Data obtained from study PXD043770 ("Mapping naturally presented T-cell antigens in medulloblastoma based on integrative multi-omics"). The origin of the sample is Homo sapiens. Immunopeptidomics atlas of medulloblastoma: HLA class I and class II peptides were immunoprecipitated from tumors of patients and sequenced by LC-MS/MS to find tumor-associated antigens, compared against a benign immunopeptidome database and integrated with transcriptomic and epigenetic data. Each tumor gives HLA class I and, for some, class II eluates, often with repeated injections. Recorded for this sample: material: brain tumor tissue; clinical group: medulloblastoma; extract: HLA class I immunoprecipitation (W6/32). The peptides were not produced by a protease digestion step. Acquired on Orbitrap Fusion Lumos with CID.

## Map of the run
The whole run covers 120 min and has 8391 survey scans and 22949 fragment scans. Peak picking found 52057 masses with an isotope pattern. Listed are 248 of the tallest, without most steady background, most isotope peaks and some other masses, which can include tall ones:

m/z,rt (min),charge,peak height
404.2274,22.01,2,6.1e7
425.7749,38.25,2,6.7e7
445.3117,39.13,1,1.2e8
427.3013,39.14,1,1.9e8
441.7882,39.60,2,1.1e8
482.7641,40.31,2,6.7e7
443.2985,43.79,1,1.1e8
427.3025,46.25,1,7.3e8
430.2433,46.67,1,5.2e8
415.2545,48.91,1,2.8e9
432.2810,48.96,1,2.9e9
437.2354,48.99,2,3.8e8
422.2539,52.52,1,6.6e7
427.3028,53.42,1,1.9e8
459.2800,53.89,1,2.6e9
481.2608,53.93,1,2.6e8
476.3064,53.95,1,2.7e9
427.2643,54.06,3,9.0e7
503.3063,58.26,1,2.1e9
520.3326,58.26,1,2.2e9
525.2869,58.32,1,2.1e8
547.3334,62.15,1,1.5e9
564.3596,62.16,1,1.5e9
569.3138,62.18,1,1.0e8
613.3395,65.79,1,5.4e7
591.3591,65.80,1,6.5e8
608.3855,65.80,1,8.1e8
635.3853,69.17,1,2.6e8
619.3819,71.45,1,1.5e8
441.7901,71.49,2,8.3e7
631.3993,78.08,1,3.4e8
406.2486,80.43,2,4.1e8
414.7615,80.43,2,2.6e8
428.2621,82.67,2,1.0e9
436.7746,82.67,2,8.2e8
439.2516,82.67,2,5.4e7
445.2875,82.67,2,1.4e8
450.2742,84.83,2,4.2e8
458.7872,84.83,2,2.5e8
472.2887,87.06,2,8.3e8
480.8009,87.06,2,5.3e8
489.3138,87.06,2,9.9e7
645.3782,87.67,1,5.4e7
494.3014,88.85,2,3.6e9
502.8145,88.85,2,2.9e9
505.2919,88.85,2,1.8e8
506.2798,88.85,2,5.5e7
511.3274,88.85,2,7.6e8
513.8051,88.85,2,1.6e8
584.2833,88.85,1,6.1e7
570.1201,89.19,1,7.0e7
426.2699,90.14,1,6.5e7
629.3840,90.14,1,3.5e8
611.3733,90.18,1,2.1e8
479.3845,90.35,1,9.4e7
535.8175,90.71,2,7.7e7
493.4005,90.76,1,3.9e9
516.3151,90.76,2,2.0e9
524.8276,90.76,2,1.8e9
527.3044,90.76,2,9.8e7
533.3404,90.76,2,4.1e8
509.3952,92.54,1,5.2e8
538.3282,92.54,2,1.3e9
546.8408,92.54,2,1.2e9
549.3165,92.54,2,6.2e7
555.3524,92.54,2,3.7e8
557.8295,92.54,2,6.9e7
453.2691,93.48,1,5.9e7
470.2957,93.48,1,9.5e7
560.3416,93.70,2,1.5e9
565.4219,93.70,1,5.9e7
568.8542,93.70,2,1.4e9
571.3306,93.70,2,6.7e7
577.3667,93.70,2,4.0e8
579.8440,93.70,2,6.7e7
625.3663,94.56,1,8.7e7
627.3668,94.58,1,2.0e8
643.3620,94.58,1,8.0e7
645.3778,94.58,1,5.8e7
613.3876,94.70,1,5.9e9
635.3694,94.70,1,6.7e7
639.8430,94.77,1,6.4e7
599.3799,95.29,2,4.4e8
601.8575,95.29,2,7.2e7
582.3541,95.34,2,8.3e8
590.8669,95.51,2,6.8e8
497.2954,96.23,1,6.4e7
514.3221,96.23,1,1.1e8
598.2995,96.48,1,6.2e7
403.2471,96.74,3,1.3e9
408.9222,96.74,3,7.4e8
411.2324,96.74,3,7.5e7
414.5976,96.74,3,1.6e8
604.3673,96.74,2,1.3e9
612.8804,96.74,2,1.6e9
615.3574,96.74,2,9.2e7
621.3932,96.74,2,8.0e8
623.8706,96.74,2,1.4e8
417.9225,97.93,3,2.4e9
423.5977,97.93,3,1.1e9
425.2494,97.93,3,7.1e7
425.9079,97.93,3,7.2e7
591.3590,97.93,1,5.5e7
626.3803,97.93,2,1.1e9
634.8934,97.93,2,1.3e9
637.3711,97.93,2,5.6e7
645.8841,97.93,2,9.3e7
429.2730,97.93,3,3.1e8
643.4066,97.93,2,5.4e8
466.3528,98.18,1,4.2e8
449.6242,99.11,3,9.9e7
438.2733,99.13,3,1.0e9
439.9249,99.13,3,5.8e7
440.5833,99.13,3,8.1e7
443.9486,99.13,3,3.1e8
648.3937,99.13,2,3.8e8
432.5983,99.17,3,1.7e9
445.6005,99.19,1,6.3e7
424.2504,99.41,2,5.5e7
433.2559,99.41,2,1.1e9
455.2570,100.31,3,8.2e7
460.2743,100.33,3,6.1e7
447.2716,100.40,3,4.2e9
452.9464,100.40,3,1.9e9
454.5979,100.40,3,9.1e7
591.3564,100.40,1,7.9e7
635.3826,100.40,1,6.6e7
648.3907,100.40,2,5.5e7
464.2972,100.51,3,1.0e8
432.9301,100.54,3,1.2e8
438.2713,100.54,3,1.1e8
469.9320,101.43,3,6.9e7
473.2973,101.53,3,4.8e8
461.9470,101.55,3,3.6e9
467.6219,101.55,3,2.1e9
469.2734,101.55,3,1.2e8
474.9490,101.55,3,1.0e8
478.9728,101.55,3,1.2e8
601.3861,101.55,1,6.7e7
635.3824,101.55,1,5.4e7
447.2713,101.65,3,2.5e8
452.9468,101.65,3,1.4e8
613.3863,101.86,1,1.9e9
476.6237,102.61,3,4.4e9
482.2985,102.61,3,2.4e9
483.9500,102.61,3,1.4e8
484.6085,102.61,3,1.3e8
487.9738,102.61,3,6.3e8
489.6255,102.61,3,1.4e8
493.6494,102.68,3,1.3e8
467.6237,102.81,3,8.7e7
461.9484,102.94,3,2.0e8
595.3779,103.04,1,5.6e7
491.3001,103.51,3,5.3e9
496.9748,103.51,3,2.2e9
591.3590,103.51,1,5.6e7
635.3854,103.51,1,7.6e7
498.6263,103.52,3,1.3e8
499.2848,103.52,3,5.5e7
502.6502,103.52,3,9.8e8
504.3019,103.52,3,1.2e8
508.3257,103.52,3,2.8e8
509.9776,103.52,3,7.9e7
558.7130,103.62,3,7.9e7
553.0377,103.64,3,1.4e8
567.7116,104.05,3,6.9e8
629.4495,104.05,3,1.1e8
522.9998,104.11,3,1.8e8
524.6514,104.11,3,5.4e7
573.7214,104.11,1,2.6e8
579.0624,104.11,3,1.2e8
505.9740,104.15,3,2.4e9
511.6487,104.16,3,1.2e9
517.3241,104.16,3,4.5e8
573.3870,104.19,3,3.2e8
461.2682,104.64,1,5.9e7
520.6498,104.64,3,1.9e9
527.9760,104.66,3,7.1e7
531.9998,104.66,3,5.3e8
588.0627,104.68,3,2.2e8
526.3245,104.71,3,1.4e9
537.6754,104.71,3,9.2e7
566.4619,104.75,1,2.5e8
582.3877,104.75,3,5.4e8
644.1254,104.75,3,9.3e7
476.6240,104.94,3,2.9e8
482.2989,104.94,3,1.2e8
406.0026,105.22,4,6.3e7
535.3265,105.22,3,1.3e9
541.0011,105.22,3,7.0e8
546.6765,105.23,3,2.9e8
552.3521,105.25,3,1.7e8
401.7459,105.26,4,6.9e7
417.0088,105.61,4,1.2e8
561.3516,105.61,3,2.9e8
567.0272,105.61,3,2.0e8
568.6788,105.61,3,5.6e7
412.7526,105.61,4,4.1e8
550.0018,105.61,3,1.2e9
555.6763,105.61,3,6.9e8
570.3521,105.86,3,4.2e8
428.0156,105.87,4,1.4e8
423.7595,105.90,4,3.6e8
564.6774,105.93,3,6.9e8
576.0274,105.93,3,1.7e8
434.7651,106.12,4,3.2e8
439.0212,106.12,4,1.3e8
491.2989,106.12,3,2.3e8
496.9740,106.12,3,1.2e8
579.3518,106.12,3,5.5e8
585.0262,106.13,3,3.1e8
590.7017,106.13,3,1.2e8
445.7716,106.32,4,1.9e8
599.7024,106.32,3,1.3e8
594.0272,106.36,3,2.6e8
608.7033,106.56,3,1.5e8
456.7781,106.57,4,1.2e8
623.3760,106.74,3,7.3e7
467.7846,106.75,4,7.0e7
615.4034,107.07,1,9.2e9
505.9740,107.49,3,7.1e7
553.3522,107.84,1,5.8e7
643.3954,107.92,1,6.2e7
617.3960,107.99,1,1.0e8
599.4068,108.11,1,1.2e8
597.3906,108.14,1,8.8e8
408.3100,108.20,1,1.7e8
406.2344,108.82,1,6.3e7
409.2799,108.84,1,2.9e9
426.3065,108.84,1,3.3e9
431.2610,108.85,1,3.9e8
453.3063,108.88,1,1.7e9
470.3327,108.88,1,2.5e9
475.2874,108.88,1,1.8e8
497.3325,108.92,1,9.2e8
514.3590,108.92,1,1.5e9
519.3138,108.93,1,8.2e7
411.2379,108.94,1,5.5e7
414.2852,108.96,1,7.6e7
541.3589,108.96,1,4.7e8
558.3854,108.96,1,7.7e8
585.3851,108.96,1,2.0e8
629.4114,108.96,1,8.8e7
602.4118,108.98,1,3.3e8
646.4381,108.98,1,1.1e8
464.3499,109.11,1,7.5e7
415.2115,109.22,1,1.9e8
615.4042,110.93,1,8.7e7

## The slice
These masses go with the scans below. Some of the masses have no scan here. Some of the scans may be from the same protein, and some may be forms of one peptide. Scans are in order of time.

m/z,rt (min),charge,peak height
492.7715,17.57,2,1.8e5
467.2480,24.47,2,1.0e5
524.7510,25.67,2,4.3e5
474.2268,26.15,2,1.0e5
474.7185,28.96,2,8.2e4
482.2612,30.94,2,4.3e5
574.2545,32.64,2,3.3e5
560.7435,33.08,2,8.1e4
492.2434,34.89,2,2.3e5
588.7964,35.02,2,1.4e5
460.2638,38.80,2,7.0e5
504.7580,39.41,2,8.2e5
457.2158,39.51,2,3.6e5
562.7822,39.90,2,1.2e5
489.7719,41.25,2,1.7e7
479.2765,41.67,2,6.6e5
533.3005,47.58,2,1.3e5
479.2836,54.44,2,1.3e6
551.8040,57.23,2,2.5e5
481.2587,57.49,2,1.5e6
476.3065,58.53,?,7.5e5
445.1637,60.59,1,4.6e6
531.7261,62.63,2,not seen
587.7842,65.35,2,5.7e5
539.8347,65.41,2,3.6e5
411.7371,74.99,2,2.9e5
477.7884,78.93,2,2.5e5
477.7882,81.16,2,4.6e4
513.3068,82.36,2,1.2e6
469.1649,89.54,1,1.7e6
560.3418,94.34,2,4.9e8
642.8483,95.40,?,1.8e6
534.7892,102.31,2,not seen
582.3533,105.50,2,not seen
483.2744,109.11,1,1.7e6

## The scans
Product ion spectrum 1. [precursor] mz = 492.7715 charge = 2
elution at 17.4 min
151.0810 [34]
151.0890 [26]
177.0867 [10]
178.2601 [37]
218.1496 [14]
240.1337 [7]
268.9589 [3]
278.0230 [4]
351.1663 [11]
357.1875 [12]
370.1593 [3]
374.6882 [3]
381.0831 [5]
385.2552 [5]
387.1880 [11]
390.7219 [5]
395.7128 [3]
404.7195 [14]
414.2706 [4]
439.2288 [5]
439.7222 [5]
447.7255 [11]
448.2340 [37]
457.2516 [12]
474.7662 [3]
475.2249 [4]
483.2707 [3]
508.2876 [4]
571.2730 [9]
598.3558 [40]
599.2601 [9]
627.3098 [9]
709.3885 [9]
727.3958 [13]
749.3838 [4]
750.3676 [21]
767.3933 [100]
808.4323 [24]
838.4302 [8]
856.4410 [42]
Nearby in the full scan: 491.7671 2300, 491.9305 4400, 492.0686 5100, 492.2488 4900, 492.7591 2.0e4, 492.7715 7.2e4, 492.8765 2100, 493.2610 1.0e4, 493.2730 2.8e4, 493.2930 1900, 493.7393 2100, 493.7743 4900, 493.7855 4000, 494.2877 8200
Top hit: KEEPSPVKA, 99%
From: Microtubule-associated protein 1B (MAP1B, P46821)
Annotation:
ion	m/z
y2	218.1496
y4	414.2706
y6	598.3558
y7	727.3958
y8	856.4410
b3	387.1880
b5	571.2730
b7	767.3933
y7-H2O	709.3885
y8-H2O	838.4302
b2-H2O	240.1337
b3-NH3	370.1593
b7-H2O	749.3838
b7-NH3	750.3676

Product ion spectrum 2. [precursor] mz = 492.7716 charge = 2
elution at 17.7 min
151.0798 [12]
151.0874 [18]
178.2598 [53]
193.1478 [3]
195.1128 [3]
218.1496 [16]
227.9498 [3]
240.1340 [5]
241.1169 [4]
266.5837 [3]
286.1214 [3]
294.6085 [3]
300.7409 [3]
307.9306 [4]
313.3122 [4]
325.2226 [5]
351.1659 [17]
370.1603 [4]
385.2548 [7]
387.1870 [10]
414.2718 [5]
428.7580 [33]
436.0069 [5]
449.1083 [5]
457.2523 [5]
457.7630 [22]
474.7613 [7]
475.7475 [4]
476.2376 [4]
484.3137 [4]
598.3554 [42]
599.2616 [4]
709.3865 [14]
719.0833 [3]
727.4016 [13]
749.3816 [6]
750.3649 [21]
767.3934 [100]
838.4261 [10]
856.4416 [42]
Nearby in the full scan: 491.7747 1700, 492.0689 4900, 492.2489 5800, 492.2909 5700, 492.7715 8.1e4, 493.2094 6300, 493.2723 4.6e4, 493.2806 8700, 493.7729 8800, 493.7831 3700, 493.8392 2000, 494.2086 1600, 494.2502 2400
The same precursor as scan 1 and at about the same time. Shared peaks include that scan's b3, b7, y2, y4, y6, y7 and y8.
Top hit: KEEPSPVKA, 99%
From: Microtubule-associated protein 1B (MAP1B, P46821)
Annotation:
ion	m/z
y2	218.1496
y4	414.2718
y6	598.3554
y7	727.4016
y8	856.4416
b3	387.1870
b7	767.3934
y7-H2O	709.3865
y8-H2O	838.4261
b2-H2O	240.1340
b2-NH3	241.1169
b3-NH3	370.1603
b7-H2O	749.3816
b7-NH3	750.3649
internal-PVK	325.2226

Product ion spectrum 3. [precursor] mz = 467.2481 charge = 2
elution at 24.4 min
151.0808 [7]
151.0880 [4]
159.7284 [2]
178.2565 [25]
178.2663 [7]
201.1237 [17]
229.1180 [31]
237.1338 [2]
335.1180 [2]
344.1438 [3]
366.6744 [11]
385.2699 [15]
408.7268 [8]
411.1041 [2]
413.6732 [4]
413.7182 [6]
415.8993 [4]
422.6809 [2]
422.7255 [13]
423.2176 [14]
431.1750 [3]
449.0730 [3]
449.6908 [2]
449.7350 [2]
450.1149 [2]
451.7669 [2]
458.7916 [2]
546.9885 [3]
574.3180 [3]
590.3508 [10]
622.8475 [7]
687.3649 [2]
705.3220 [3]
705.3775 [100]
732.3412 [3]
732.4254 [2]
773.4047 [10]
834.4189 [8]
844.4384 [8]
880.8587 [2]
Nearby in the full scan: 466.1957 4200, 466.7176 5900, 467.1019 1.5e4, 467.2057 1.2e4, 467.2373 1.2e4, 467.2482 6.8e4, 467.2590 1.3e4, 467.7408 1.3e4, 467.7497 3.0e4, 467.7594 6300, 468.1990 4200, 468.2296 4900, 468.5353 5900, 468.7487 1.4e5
Top hit: VEDSKTLAA, 99%
From: Structural maintenance of chromosomes protein 2 (SMC2, O95347)
Annotation:
ion	m/z
y6	590.3508
y7	705.3775
y8	834.4189
b2	229.1180
b3	344.1438
b4	431.1750
b7	773.4047
b8	844.4384
b8^2+	422.7255
y7-H2O	687.3649
b8-H2O^2+	413.7182
a2	201.1237

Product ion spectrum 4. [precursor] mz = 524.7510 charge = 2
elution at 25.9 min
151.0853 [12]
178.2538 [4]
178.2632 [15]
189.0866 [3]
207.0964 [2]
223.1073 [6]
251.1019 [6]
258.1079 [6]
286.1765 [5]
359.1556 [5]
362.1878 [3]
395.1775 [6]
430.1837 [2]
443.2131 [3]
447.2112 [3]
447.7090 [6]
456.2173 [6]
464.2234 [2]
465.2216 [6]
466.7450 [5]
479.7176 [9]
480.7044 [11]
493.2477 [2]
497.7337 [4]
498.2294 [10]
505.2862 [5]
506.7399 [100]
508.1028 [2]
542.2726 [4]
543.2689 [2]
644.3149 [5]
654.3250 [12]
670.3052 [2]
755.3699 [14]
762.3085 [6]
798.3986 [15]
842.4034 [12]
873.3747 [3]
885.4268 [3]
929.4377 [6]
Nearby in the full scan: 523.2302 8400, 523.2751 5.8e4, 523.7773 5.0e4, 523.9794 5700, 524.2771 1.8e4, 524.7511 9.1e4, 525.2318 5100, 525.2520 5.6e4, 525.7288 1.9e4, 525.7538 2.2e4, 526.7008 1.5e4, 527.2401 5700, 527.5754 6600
Top hit: YSKQFTSST, 99%
From: Fibrinogen alpha chain (FGA, P02671)
Annotation:
ion	m/z
y2	207.0964
y4	395.1775
y6	670.3052
y7	798.3986
y8	885.4268
y8^2+	443.2131
b2	251.1019
b5	654.3250
b6	755.3699
b7	842.4034
b8	929.4377
b8^2+	465.2216
y2-H2O	189.0866
b8-H2O^2+	456.2173
a2	223.1073

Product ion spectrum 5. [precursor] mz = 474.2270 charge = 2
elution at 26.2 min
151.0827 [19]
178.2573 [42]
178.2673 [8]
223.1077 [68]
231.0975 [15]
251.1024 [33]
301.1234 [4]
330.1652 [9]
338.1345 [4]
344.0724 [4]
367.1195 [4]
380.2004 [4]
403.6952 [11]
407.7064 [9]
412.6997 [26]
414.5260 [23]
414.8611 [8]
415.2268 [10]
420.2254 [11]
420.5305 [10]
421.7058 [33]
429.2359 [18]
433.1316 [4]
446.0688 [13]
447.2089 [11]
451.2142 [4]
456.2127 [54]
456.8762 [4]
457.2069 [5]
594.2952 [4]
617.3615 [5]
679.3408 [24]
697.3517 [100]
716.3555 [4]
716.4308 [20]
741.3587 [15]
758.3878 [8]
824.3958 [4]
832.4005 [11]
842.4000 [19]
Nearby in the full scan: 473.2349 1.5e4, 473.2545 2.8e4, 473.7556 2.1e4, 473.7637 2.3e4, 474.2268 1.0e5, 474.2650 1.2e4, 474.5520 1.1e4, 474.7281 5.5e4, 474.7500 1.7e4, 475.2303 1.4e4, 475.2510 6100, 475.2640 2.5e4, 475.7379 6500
Top hit: SYSKQFTS, 90%
From: Fibrinogen alpha chain (FGA, P02671)
Annotation:
ion	m/z
y6	697.3517
b2	251.1024
b3	338.1345
b6	741.3587
b7	842.4000
b7^2+	421.7058
y6-H2O	679.3408
b7-H2O	824.3958
b7-H2O^2+	412.6997
a2	223.1077

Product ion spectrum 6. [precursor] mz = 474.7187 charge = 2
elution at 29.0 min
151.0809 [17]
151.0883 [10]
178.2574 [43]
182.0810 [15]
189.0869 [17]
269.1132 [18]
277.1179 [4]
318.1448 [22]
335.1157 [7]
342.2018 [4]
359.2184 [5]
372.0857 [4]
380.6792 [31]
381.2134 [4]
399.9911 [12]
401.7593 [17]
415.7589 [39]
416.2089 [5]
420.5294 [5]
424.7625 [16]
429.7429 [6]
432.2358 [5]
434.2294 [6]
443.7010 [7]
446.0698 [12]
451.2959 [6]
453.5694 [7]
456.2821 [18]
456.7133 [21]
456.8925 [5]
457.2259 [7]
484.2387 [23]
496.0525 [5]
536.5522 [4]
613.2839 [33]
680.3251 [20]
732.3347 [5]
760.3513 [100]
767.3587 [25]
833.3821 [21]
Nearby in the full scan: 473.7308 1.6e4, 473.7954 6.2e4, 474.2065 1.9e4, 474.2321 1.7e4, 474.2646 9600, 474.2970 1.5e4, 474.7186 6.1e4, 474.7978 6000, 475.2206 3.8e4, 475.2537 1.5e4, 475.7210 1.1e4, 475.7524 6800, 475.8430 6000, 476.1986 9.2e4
Top hit: STFESKSY, 99%
From: Fibrinogen alpha chain (FGA, P02671)
Annotation:
ion	m/z
y1	182.0810
y2	269.1132
y4	484.2387
y5	613.2839
y6	760.3513
y6^2+	380.6792
b2	189.0869
b6	680.3251
b7	767.3587
b3-H2O	318.1448
internal-FE	277.1179

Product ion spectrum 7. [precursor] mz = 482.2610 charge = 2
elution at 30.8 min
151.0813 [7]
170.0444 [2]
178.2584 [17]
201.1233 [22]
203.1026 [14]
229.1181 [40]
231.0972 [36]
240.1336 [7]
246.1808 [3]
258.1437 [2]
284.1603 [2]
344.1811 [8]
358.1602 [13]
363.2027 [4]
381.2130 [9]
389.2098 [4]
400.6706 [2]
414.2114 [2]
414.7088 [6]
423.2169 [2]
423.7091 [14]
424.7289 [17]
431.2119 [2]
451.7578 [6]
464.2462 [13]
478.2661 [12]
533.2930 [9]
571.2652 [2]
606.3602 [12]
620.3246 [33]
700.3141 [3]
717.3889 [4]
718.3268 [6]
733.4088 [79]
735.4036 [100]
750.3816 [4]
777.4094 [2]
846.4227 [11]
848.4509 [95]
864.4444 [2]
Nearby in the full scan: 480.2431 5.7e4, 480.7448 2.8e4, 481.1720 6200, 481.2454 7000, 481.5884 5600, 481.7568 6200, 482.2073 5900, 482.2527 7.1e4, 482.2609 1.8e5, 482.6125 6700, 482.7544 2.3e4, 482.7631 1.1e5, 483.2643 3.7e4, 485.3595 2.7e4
Top hit: VEEKPPPAP, 99%
From: Protein PRRC2C (PRRC2C, Q9Y520)
Annotation:
ion	m/z
y3	284.1603
y4	381.2130
y5	478.2661
y6	606.3602
y7	735.4036
y8	864.4444
b2	229.1181
b3	358.1602
b7	777.4094
b7^2+	389.2098
b8	848.4509
b8^2+	424.7289
y4-H2O	363.2027
y7-H2O	717.3889
a2	201.1233
internal-EK-H2O	240.1336
internal-EK	258.1437
Another precursor seems to contribute: TEISSAEKV (2+, m/z 482.25): b2 231.0972, y2 246.1808, b3 344.1811, b4 431.2119, y5 533.2930, y6 620.3246, b7 718.3268, y7 733.4088, b8 846.4227

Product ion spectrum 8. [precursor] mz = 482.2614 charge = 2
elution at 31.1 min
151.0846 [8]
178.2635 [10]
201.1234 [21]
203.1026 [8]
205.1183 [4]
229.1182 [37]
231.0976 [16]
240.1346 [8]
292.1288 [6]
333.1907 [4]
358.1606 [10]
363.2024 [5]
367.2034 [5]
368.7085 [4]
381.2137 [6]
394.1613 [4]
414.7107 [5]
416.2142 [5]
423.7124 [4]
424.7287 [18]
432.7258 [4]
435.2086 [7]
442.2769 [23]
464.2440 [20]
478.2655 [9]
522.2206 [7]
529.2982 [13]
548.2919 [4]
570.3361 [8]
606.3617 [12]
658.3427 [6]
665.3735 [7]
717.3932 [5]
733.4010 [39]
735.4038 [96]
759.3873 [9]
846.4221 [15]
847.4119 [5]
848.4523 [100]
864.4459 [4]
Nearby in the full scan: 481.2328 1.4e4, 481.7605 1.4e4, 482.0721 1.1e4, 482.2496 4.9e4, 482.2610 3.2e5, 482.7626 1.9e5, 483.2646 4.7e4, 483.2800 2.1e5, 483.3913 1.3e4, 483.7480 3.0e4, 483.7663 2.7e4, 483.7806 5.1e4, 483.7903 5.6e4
The same precursor as scan 7 and at about the same time. Recurring here: scan 7's b3, b8, b8^2+, y4, y5, y6, y7 and y8.
Top hit: VEEKPPPAP, 99%
From: Protein PRRC2C (PRRC2C, Q9Y520)
Annotation:
ion	m/z
y4	381.2137
y5	478.2655
y6	606.3617
y7	735.4038
y8	864.4459
y8^2+	432.7258
b2	229.1182
b3	358.1606
b8	848.4523
b8^2+	424.7287
y4-H2O	363.2024
y7-H2O	717.3932
y8-NH3	847.4119
b8-NH3^2+	416.2142
a2	201.1234

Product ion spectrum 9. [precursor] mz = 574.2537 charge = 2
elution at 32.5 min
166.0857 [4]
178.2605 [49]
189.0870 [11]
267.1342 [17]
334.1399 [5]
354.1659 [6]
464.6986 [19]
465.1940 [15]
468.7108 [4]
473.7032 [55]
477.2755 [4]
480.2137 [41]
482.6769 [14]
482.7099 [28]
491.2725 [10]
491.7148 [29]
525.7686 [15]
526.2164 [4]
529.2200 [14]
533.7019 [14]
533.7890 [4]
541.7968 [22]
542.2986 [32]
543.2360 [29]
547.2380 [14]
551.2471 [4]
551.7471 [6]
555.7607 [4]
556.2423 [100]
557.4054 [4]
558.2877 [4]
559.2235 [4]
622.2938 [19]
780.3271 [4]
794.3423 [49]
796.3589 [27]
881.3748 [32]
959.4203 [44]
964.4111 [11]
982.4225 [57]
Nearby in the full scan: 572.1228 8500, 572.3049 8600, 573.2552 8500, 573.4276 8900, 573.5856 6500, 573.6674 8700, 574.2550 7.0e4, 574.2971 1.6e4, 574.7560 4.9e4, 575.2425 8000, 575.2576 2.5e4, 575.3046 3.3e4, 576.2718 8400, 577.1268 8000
Top hit: TSYNRGDSTF, 99%
From: Fibrinogen alpha chain (FGA, P02671)
Annotation:
ion	m/z
y1	166.0857
y2	267.1342
y3	354.1659
y5	526.2164
y7	796.3589
y8	959.4203
y8^2+	480.2137
b2	189.0870
b5	622.2938
b7	794.3423
b8	881.3748
b9	982.4225
b9^2+	491.7148
b3-H2O	334.1399
b9-H2O	964.4111
b9-H2O^2+	482.7099

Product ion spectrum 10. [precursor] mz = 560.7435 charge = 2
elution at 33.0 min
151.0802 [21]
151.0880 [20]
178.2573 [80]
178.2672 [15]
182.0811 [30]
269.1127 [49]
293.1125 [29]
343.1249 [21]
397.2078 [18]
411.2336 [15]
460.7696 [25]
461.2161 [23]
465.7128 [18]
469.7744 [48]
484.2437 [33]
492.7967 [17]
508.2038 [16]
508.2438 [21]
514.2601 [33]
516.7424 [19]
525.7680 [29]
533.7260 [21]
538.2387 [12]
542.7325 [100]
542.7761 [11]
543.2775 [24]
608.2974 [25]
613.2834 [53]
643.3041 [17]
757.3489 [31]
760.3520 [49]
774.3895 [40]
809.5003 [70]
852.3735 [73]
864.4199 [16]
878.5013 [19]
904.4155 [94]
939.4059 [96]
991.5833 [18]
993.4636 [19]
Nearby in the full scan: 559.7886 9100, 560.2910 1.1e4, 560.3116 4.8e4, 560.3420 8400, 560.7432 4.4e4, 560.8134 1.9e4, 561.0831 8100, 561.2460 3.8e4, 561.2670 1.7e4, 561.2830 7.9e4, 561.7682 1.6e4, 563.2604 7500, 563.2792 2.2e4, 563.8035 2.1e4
Compared with scan 6, this peptide measures about 172.05 Da heavier. The peaks in common include scan 6's y1, y2, y4, y5 and y6. Moved by the same mass: scan 6's b6 to 852.3735 (b8 here), b7 to 939.4059 (b9 here).
Top hit: GDSTFESKSY, 99%
From: Fibrinogen alpha chain (FGA, P02671)
Annotation:
ion	m/z
y1	182.0811
y2	269.1127
y3	397.2078
y4	484.2437
y5	613.2834
y6	760.3520
b5	508.2038
b8	852.3735
b9	939.4059
y8-H2O^2+	465.7128
b4-H2O	343.1249

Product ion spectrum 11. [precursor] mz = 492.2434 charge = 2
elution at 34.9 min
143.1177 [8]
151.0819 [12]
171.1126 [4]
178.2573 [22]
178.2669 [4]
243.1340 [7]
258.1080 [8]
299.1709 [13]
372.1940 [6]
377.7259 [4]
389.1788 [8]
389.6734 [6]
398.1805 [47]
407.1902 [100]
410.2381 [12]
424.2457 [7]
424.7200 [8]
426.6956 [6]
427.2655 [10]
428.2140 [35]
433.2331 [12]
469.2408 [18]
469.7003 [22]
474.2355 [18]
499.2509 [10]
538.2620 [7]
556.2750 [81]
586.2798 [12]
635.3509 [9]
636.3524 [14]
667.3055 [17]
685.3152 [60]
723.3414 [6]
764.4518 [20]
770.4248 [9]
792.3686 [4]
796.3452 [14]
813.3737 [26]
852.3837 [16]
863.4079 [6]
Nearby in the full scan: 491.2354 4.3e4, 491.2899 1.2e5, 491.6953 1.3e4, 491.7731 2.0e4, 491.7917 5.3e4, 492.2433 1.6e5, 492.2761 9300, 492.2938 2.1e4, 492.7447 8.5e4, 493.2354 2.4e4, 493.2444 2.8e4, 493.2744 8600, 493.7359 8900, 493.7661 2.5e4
Top hit: GLQEGTHEL, 99%
From: Signal recognition particle subunit SRP72 (SRP72, O76094)
Annotation:
ion	m/z
y4	499.2509
y5	556.2750
y6	685.3152
y7	813.3737
y7^2+	407.1902
b2	171.1126
b3	299.1709
b4	428.2140
b6	586.2798
b7	723.3414
b8	852.3837
b8^2+	426.6956
y2-H2O	243.1340
y5-H2O	538.2620
y6-H2O	667.3055
y7-NH3	796.3452
y7-H2O^2+	398.1805
a2	143.1177
internal-QE	258.1080

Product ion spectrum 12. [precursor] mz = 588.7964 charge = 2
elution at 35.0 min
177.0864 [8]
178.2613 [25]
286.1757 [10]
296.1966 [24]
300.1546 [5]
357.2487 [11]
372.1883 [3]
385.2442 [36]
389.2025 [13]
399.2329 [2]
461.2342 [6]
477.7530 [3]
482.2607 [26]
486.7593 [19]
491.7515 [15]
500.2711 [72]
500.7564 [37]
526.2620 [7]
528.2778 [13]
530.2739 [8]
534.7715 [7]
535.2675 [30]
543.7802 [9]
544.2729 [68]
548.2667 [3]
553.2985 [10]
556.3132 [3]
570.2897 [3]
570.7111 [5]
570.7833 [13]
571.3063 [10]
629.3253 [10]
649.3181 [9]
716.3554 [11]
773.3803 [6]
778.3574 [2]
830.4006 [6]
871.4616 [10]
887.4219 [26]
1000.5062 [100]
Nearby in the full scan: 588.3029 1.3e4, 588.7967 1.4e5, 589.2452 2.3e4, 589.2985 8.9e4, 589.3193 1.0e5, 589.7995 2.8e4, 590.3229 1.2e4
Top hit: RELETSGGGISA, 99%
From: Zinc finger and BTB domain-containing protein 9 (ZBTB9, Q96C00)
Annotation:
ion	m/z
y2	177.0864
y6	461.2342
y7	548.2667
y8	649.3181
y9	778.3574
b3	399.2329
b4	528.2778
b5	629.3253
b6	716.3554
b7	773.3803
b8	830.4006
b9	887.4219
b10	1000.5062
b10^2+	500.7564
b11^2+	544.2729
b10-H2O^2+	491.7515
b11-H2O^2+	535.2675

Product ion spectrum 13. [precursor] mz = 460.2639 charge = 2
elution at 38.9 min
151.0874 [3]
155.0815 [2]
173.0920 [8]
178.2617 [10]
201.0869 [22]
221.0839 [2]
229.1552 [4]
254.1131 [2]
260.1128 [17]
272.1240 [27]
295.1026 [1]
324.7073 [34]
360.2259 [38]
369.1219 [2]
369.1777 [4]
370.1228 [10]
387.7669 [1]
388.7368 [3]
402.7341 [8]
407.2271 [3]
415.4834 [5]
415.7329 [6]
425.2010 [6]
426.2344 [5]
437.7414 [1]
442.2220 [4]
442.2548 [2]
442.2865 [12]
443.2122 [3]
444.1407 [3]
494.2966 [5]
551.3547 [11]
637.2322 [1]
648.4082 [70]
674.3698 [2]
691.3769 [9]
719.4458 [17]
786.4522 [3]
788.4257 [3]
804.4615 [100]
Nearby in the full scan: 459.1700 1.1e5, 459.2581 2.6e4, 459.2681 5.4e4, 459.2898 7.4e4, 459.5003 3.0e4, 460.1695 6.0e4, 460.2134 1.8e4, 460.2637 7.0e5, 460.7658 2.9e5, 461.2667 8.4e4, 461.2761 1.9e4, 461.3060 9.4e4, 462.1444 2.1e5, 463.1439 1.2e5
Top hit: AEAPPPKIP, 99%
From: Mitogen-activated protein kinase 8 (MAPK8, P45983)
Annotation:
ion	m/z
y2	229.1552
y5	551.3547
y6	648.4082
y6^2+	324.7073
y7	719.4458
y7^2+	360.2259
b2	201.0869
b3	272.1240
b4	369.1777
b7	691.3769
b8	804.4615
b8^2+	402.7341
b3-H2O	254.1131
b8-H2O	786.4522
a2	173.0920

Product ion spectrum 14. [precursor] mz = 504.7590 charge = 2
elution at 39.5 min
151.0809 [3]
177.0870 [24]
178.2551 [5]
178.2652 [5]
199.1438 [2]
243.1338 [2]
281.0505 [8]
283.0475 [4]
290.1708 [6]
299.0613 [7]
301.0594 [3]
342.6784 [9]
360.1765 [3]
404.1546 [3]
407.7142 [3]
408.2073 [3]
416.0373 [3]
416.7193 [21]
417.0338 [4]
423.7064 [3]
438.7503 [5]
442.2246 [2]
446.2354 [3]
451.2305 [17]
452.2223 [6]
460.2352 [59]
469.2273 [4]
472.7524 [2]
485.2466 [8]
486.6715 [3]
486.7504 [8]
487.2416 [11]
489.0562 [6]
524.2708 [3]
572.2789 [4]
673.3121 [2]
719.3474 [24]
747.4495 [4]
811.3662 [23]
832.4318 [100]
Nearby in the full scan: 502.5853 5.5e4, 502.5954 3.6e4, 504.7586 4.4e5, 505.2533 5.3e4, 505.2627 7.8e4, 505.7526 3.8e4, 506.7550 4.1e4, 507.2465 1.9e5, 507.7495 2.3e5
Top hit: REAQSFISA, 99%
From: Splicing regulatory glutamine/lysine-rich protein 1 (SREK1, Q8WXA9)
Annotation:
ion	m/z
y2	177.0870
y3	290.1708
y5	524.2708
b4	485.2466
b5	572.2789
b6	719.3474
b6^2+	360.1765
b7	832.4318
b7^2+	416.7193
b8^2+	460.2352
b7-H2O^2+	407.7142
b7-NH3^2+	408.2073
b8-H2O^2+	451.2305

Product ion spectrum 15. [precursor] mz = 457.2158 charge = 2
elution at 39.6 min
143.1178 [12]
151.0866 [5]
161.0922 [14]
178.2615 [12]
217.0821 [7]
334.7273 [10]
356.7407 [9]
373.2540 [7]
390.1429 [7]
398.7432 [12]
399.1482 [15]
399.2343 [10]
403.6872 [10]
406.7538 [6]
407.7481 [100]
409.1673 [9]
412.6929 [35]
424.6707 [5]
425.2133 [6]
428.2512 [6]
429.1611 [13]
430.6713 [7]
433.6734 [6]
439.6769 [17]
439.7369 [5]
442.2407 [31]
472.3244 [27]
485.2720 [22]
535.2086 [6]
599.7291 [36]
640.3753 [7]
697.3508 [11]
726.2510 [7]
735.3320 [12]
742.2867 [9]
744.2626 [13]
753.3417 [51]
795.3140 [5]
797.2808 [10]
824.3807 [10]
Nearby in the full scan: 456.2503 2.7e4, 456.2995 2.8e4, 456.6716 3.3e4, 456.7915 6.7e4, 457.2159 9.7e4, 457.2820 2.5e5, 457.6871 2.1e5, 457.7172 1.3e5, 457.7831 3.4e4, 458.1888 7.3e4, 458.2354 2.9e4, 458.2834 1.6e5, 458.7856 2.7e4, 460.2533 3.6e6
Top hit: SEPDGPGIAA, 99%
From: Peroxisomal carnitine O-octanoyltransferase (CROT, Q9UKG9)
Annotation:
ion	m/z
y2	161.0922
y5	428.2512
y6	485.2720
y8	697.3508
b2	217.0821
b4	429.1611
b8	753.3417
b9	824.3807
b8-H2O	735.3320
internal-EPDG	399.1482

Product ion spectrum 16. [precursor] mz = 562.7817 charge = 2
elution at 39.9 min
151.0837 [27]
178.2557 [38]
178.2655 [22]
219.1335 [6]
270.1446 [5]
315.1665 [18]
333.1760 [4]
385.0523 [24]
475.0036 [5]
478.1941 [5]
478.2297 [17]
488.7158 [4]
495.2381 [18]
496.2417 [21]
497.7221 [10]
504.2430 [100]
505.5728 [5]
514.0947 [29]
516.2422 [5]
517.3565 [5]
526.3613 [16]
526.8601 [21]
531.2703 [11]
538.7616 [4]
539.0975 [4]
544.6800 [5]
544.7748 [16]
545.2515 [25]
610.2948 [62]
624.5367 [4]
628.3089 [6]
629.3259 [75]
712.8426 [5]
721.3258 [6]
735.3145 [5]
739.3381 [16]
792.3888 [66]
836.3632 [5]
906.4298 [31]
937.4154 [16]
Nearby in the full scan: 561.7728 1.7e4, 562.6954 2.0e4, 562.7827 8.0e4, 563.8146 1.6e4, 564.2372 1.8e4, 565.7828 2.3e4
Top hit: RETELYNTV, 50%; else RETEIYNTV, 50%
From: Activin receptor type-1 (ACVR1, Q04771) (or a close relative)
Annotation under the best match:
ion	m/z
y2	219.1335
y3	333.1760
y4	496.2417
b4	516.2422
b5	629.3259
b5^2+	315.1665
b6	792.3888
b7	906.4298
b8^2+	504.2430
y4-H2O	478.2297
b8-H2O^2+	495.2381

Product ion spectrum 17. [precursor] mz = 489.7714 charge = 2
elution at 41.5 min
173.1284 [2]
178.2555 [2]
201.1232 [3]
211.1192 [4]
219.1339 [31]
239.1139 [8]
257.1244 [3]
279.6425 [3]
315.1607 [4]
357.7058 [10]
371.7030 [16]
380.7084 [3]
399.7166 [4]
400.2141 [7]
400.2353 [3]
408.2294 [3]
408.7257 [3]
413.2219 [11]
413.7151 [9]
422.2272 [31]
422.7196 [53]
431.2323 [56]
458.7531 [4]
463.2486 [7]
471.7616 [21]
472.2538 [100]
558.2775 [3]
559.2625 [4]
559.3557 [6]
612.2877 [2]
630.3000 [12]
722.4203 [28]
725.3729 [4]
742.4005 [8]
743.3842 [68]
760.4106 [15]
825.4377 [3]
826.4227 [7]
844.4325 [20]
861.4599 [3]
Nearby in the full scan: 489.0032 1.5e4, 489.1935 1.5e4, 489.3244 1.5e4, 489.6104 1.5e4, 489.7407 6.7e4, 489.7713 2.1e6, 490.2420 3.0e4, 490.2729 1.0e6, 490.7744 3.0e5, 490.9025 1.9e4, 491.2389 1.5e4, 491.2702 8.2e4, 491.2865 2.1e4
Top hit: QQYRALTV, 99%
From: Tubulin beta-2B chain (TUBB2B, Q9BVA1) (or a close relative)
Annotation:
ion	m/z
y2	219.1339
y5	559.3557
y6	722.4203
b2	257.1244
b6	760.4106
b6^2+	380.7084
b7	861.4599
b7^2+	431.2323
y2-H2O	201.1232
b2-H2O	239.1139
b4-H2O	558.2775
b4-NH3	559.2625
b4-H2O^2+	279.6425
b5-NH3	630.3000
b5-H2O^2+	315.1607
b6-H2O	742.4005
b6-NH3	743.3842
b6-H2O^2+	371.7030
b7-NH3	844.4325
b7-H2O^2+	422.2272
b7-NH3^2+	422.7196

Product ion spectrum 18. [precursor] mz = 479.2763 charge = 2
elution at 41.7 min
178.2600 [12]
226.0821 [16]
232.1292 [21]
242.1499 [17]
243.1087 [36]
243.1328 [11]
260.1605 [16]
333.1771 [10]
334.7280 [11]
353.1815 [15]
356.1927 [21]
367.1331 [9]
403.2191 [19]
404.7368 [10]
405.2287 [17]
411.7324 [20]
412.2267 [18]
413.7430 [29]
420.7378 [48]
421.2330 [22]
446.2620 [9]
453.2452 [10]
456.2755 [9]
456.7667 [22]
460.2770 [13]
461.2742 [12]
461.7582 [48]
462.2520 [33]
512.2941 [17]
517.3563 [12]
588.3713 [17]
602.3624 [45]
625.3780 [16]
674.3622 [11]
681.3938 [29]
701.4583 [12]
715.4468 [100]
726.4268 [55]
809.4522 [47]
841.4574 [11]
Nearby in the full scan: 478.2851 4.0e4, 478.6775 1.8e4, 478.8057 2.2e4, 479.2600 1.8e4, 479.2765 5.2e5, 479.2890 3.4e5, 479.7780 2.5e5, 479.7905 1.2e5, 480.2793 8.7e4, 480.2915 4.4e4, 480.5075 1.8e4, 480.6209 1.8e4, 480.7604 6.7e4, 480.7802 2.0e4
Top hit: NQIRLTNV, 99%
From: Ribosome maturation protein SBDS (SBDS, Q9Y3A5)
Annotation:
ion	m/z
y2	232.1292
y3	333.1771
y4	446.2620
y5	602.3624
y6	715.4468
b2	243.1087
b3	356.1927
b4	512.2941
b5	625.3780
b6	726.4268
b7^2+	420.7378
y7-NH3^2+	413.7430
b2-NH3	226.0821
b7-H2O^2+	411.7324
b7-NH3^2+	412.2267
internal-QI	242.1499

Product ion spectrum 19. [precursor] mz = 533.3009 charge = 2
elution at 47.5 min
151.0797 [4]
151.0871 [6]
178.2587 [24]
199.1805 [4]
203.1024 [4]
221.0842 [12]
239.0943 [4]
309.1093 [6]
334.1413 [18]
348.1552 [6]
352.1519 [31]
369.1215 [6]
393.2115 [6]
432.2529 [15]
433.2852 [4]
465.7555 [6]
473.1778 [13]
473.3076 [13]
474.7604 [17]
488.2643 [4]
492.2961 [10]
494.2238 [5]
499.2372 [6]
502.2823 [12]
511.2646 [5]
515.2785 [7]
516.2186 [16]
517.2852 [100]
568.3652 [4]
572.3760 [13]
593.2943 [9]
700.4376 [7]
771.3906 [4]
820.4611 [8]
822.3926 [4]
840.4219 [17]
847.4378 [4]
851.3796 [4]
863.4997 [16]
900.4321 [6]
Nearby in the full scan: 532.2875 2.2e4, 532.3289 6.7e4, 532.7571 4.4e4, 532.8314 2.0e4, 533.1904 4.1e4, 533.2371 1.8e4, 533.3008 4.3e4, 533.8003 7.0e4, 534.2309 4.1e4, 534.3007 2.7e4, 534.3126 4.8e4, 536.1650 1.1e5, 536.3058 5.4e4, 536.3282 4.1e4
Top hit: TTYQVKVQV, 99%
From: Sortilin-related receptor (SORL1, Q92673)
Annotation:
ion	m/z
y4	473.3076
y5	572.3760
y6	700.4376
y7	863.4997
y7^2+	432.2529
b2	203.1024
b4	494.2238
b5	593.2943
b7	820.4611
b8^2+	474.7604
b3-H2O	348.1552
b8-H2O^2+	465.7555

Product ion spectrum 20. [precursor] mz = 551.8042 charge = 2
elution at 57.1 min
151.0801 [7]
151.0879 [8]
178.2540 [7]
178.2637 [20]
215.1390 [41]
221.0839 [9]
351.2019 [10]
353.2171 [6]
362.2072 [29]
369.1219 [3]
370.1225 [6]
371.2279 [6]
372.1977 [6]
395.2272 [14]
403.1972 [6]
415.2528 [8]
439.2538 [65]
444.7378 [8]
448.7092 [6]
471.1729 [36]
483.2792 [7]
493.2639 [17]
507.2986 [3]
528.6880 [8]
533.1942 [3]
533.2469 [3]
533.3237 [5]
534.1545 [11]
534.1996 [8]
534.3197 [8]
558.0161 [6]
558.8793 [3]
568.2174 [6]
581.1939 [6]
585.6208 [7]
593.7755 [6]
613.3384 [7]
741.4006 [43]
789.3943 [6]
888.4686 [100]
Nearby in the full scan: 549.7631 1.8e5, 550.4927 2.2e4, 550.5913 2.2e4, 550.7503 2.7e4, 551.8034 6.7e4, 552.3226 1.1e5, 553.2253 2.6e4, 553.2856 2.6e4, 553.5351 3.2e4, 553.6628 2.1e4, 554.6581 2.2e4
Top hit: SQRAGLQFPV, 99%
From: Histone H2A.Z (H2AZ1, P0C0S5) (or a close relative)
Annotation:
ion	m/z
y2	215.1390
y3	362.2072
b3	372.1977
b6	613.3384
b7	741.4006
b8	888.4686
b8^2+	444.7378
b9^2+	493.2639

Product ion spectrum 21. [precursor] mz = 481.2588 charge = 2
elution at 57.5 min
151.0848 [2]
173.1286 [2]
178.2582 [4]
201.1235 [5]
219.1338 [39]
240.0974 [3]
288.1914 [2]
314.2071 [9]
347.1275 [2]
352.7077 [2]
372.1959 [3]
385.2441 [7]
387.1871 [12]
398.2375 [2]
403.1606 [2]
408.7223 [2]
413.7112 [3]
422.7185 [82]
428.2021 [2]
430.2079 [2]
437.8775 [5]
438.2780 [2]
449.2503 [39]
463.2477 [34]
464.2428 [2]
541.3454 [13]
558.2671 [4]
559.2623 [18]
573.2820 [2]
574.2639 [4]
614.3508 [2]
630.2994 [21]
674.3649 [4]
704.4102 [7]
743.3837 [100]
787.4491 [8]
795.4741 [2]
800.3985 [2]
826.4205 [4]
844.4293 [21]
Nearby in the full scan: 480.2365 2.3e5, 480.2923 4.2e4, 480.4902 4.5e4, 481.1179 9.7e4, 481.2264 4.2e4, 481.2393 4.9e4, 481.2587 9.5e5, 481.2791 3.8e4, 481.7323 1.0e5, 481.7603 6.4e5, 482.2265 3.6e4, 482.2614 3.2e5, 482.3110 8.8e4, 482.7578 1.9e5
Against scan 17, the neutral mass is about 17.03 Da lighter. Shared peaks include scan 17's y2. Moved by the same mass, divided by the ion's charge: scan 17's b2 to 240.0974, b6 to 743.3837, b6^2+ to 372.1959, b7 to 844.4293, b7^2+ to 422.7185.
Top hit: (pyro)-QQYRALTV, 99%
From: Tubulin beta-2B chain (TUBB2B, Q9BVA1) (or a close relative)
Annotation:
ion	m/z
y2	219.1338
b2	240.0974
b3	403.1606
b4	559.2623
b5	630.2994
b6	743.3837
b6^2+	372.1959
b7	844.4293
b7^2+	422.7185
y2-H2O	201.1235
y3-H2O	314.2071
y4-H2O	385.2441
y5-H2O	541.3454
y6-H2O	704.4102
y6-H2O^2+	352.7077
b7-H2O	826.4205
b7-H2O^2+	413.7112

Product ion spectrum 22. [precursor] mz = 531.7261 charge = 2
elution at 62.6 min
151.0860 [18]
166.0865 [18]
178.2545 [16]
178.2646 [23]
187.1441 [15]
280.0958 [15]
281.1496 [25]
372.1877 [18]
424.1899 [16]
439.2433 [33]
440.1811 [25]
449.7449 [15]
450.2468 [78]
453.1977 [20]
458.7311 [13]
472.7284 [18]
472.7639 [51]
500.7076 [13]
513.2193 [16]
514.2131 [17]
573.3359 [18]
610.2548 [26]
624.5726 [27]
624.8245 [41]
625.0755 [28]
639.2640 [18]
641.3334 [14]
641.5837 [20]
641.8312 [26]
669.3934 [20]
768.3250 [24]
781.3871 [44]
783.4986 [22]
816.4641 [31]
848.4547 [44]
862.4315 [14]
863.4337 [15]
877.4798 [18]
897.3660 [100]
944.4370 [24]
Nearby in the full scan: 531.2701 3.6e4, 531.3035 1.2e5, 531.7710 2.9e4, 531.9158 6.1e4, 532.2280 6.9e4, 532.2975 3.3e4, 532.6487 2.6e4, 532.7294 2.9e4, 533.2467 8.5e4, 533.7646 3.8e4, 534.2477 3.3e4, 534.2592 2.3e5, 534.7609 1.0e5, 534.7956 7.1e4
Top hit: YM(ox)IDAGTEF, 99%
From: Endophilin-B1 (SH3GLB1, Q9Y371)
Annotation:
ion	m/z
y1	166.0865
y4	453.1977
y6	639.2640
b3	424.1899
b5	610.2548
b7	768.3250
b8	897.3660

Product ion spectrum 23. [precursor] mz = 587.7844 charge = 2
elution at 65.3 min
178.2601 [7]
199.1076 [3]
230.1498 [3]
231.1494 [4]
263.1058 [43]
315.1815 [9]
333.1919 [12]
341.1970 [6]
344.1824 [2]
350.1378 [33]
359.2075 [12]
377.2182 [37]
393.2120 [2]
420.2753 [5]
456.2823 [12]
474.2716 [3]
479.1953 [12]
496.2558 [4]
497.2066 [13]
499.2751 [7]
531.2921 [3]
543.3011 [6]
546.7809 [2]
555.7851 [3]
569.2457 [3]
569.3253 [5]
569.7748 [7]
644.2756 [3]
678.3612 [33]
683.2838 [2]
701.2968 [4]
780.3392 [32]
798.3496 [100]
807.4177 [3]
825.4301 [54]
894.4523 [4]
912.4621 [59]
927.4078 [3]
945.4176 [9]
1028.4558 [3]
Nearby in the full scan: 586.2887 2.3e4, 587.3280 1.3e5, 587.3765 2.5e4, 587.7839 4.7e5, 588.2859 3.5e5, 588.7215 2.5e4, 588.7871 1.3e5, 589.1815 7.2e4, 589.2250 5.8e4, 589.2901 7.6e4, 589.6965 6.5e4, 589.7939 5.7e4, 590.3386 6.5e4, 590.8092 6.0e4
Top hit: KTFPGFFSPM(ox), 99%
From: Fibrinogen alpha chain (FGA, P02671)
Annotation:
ion	m/z
y2	263.1058
y3	350.1378
y4	497.2066
y5	644.2756
y6	701.2968
y7	798.3496
y8	945.4176
b2	230.1498
b3	377.2182
b4	474.2716
b5	531.2921
b6	678.3612
b7	825.4301
b8	912.4621
y2-CH4SO	199.1076
y4-H2O	479.1953
y6-H2O	683.2838
y7-H2O	780.3392
y8-H2O	927.4078
y9-H2O	1028.4558
b3-H2O	359.2075
b7-H2O	807.4177
b8-H2O	894.4523
b9-H2O^2+	496.2558
p-CH4SO^2+	555.7851

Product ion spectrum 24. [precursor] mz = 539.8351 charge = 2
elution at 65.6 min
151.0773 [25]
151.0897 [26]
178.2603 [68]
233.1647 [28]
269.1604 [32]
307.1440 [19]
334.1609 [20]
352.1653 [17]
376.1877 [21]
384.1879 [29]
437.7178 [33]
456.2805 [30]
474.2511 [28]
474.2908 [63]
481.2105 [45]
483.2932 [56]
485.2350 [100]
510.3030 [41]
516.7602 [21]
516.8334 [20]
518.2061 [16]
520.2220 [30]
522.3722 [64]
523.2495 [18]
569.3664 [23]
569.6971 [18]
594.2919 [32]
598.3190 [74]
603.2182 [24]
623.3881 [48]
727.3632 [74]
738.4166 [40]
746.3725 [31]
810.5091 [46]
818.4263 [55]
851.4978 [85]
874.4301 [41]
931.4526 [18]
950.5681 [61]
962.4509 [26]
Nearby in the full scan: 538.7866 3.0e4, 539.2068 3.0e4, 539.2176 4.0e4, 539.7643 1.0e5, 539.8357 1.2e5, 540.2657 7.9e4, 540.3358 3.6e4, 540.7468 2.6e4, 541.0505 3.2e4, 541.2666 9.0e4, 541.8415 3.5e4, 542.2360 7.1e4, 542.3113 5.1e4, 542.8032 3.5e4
Top hit: KVLDILQHI, 99%
From: F-box only protein 21 (FBXO21, O94952)
Annotation:
ion	m/z
y2	269.1604
y4	510.3030
y5	623.3881
y6	738.4166
y7	851.4978
y8	950.5681
b4	456.2805
b5	569.3664
b7	810.5091
b8^2+	474.2908
Another precursor seems to contribute: FGFEITHEV (2+, m/z 539.76): b3 352.1653, y3 384.1879, b4 481.2105, y4 485.2350, b5 594.2919, y5 598.3190, y6 727.3632, y7 874.4301, y8 931.4526

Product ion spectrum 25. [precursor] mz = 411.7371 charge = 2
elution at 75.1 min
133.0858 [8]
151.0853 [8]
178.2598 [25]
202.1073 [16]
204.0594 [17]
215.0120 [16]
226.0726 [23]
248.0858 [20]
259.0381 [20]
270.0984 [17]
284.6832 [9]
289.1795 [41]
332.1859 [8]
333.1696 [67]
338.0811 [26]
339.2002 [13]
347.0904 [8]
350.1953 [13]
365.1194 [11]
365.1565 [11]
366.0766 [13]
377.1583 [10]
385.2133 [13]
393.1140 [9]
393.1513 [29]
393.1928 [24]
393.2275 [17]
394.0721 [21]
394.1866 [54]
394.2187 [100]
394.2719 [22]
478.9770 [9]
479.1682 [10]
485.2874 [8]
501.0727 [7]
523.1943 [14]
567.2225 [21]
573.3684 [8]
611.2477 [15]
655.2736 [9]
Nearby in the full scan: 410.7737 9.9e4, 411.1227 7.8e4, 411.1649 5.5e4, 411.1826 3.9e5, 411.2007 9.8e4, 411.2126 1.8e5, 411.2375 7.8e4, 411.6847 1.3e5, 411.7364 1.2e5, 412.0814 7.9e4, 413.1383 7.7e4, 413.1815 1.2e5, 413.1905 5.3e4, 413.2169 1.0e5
Top hit: unknown

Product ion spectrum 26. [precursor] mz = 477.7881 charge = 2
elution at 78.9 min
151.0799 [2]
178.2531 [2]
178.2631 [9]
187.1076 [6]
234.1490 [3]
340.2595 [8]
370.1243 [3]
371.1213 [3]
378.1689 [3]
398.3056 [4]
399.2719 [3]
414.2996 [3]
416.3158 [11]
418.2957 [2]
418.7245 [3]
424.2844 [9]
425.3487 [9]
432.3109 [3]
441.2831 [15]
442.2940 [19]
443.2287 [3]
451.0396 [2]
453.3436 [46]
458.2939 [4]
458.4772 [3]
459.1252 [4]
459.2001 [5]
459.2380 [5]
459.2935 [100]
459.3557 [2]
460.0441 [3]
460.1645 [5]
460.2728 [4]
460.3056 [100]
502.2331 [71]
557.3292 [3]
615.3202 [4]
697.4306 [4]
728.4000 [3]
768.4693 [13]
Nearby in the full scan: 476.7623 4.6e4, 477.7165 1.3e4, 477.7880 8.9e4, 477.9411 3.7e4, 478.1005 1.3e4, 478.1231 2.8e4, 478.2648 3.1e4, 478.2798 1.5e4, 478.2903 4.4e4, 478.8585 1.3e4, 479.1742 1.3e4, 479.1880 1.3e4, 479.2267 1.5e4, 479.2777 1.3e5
Top hit: LLLLPM(ox)APA, 99%
From: Pituitary adenylate cyclase-activating polypeptide type I receptor (ADCYAP1R1, P41586)
Annotation:
ion	m/z
y2	187.1076
y5	502.2331
y6	615.3202
y7	728.4000
b3	340.2595
b4	453.3436
b6	697.4306
b7	768.4693
a4	425.3487

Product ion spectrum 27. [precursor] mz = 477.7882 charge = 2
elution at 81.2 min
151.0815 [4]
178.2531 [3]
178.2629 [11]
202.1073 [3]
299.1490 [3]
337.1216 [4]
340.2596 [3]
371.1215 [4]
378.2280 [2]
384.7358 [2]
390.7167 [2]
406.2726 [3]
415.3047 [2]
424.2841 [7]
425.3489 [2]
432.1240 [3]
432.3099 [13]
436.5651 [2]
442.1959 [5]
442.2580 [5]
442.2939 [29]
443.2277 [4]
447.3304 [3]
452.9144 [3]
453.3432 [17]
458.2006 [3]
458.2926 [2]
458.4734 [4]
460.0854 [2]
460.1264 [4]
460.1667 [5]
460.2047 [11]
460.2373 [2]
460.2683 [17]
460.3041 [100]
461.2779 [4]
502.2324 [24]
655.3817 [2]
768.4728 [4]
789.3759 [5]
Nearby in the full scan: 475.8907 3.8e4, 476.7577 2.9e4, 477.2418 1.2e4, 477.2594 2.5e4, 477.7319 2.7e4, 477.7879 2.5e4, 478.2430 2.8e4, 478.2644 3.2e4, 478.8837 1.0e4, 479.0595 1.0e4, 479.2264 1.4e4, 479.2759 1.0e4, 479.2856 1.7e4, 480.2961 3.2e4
Same precursor as scan 26, but 2 min later. Shared peaks include scan 26's b3, b4, b7 and y5.
Top hit: LLLLPM(ox)APA, 90%
From: Pituitary adenylate cyclase-activating polypeptide type I receptor (ADCYAP1R1, P41586)
Annotation:
ion	m/z
y5	502.2324
b3	340.2596
b4	453.3432
b7	768.4728
a4	425.3489

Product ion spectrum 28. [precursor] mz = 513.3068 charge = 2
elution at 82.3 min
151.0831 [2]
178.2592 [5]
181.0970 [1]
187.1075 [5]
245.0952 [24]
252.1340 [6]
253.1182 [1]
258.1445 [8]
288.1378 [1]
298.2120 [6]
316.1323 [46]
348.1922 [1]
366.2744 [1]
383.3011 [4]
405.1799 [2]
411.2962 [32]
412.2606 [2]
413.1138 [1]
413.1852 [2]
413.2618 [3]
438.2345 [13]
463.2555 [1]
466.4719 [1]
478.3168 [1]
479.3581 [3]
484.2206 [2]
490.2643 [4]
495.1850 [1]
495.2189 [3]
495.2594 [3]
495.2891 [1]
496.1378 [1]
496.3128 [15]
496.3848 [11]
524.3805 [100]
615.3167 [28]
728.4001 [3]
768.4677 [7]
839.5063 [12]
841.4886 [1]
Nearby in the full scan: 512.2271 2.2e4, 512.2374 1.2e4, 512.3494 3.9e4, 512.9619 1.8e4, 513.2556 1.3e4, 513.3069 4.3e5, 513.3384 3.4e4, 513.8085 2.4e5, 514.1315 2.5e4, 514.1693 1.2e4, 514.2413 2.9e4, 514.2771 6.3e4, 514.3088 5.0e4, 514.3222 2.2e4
Against scan 27, this peptide measures about 71.04 Da heavier. Moved by the same mass: that scan's b3 to 411.2962 (b4 here), b4 to 524.3805 (b5 here), b7 to 839.5063 (b8 here).
Top hit: ALLLLPM(ox)APA, 99%
From: Pituitary adenylate cyclase-activating polypeptide type I receptor (ADCYAP1R1, P41586)
Annotation:
ion	m/z
y2	187.1075
y3	258.1445
y4	405.1799
y6	615.3167
y7	728.4001
y8	841.4886
b3	298.2120
b4	411.2962
b5	524.3805
b7	768.4677
b8	839.5063
y5-CH4SO	438.2345
a4	383.3011
a5	496.3848
internal-PM(ox)	245.0952
internal-PM(ox)A	316.1323
internal-PM(ox)AP	413.1852

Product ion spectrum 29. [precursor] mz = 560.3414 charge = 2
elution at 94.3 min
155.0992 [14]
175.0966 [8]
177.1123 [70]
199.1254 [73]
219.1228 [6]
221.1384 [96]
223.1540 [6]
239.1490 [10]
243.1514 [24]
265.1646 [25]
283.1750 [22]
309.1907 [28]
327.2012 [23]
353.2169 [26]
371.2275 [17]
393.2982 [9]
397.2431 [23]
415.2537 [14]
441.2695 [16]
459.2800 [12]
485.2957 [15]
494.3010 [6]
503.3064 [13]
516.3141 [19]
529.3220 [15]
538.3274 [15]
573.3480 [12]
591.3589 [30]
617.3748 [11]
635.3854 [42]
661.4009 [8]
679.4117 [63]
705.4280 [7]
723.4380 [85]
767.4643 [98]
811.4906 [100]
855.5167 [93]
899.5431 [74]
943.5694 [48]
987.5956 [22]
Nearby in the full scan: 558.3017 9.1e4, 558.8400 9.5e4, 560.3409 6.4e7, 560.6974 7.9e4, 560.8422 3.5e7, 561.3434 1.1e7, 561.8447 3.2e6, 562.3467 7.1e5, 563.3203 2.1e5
Top hit: no reliable match

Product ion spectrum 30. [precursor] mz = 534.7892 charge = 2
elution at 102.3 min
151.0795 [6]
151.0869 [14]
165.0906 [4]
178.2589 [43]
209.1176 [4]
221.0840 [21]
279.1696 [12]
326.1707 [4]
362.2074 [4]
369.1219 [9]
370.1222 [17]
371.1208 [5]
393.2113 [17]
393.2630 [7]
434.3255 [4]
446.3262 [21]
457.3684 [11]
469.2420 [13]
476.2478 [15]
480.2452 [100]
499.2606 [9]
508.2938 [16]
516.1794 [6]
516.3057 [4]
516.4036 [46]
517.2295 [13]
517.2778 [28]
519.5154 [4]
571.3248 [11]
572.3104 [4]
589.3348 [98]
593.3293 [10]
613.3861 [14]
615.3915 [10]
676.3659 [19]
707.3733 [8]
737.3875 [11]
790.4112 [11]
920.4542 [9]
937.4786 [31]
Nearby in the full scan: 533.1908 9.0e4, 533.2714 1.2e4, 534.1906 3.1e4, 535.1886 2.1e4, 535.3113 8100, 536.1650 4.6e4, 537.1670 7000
Top hit: TLFNLSNFL, 99%
From: Phosphatidylinositol-binding clathrin assembly protein (PICALM, Q13492) (or a close relative)
Annotation:
ion	m/z
y2	279.1696
y3	393.2113
y4	480.2452
y5	593.3293
y6	707.3733
b3	362.2074
b4	476.2478
b5	589.3348
b6	676.3659
b7	790.4112
b8	937.4786
b5-H2O	571.3248
b5-NH3	572.3104
b8-NH3	920.4542

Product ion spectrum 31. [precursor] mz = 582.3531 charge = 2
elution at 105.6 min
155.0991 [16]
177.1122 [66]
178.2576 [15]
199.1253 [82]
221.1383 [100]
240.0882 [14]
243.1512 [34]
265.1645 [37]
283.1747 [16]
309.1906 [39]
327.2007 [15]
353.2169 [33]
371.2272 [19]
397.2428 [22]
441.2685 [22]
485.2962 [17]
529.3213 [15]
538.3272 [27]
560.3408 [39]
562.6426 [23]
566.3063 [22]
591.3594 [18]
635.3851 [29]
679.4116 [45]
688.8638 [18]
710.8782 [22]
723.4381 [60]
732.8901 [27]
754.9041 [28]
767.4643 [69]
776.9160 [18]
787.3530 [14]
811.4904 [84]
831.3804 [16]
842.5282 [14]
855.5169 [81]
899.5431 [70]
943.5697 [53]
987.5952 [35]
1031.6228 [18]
Top hit: no confident match

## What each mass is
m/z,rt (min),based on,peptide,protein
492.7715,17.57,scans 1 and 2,KEEPSPVKA,MAP1B
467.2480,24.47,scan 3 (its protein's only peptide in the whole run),VEDSKTLAA,SMC2 (rests on one peptide)
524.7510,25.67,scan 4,YSKQFTSST,FGA
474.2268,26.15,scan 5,SYSKQFTS,FGA
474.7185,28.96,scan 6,STFESKSY,FGA
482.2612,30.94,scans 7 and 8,VEEKPPPAP,PRRC2C
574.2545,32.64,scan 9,TSYNRGDSTF,FGA
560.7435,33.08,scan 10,GDSTFESKSY,FGA
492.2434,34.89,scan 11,GLQEGTHEL,SRP72
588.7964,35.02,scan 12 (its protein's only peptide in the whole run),RELETSGGGISA,ZBTB9 (rests on one peptide)
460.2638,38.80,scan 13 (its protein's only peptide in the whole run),AEAPPPKIP,MAPK8 (rests on one peptide)
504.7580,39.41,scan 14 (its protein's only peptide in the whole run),REAQSFISA,SREK1 (rests on one peptide)
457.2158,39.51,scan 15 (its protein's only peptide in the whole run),SEPDGPGIAA,CROT (rests on one peptide)
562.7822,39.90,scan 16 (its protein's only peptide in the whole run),RETELYNTV (I or L uncertain),ACVR1 (or a close relative) (rests on one peptide)
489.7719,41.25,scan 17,QQYRALTV,TUBB2B (or a close relative)
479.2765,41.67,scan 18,NQIRLTNV,SBDS
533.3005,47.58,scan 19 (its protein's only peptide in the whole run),TTYQVKVQV,SORL1 (rests on one peptide)
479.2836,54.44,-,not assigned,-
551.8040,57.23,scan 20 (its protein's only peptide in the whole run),SQRAGLQFPV,H2AZ1 (or a close relative) (rests on one peptide)
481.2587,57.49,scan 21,(pyro)-QQYRALTV,TUBB2B (or a close relative)
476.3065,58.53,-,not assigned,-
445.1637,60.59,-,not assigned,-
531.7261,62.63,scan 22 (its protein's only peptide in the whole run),YM(ox)IDAGTEF,SH3GLB1 (rests on one peptide)
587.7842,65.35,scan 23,KTFPGFFSPM(ox),FGA
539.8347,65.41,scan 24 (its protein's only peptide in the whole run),KVLDILQHI,FBXO21 (rests on one peptide)
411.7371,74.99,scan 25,not assigned,-
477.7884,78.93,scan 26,LLLLPM(ox)APA,ADCYAP1R1
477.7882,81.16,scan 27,LLLLPM(ox)APA,ADCYAP1R1
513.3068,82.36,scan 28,ALLLLPM(ox)APA,ADCYAP1R1
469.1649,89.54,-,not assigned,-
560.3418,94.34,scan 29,not assigned,-
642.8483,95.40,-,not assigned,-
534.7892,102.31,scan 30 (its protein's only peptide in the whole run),TLFNLSNFL,PICALM (or a close relative) (rests on one peptide)
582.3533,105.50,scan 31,not assigned,-
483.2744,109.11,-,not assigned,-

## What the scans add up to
- Scans 4, 5, 6, 9, 10 and 23: 6 peptides of Fibrinogen alpha chain (FGA, P02671). These scans cover residues 527-536 and 578-601 of its 866 residues.
- Scans 26, 27 and 28: 2 peptides of Pituitary adenylate cyclase-activating polypeptide type I receptor (ADCYAP1R1, P41586). These scans cover residues 11-20 of its 468 residues.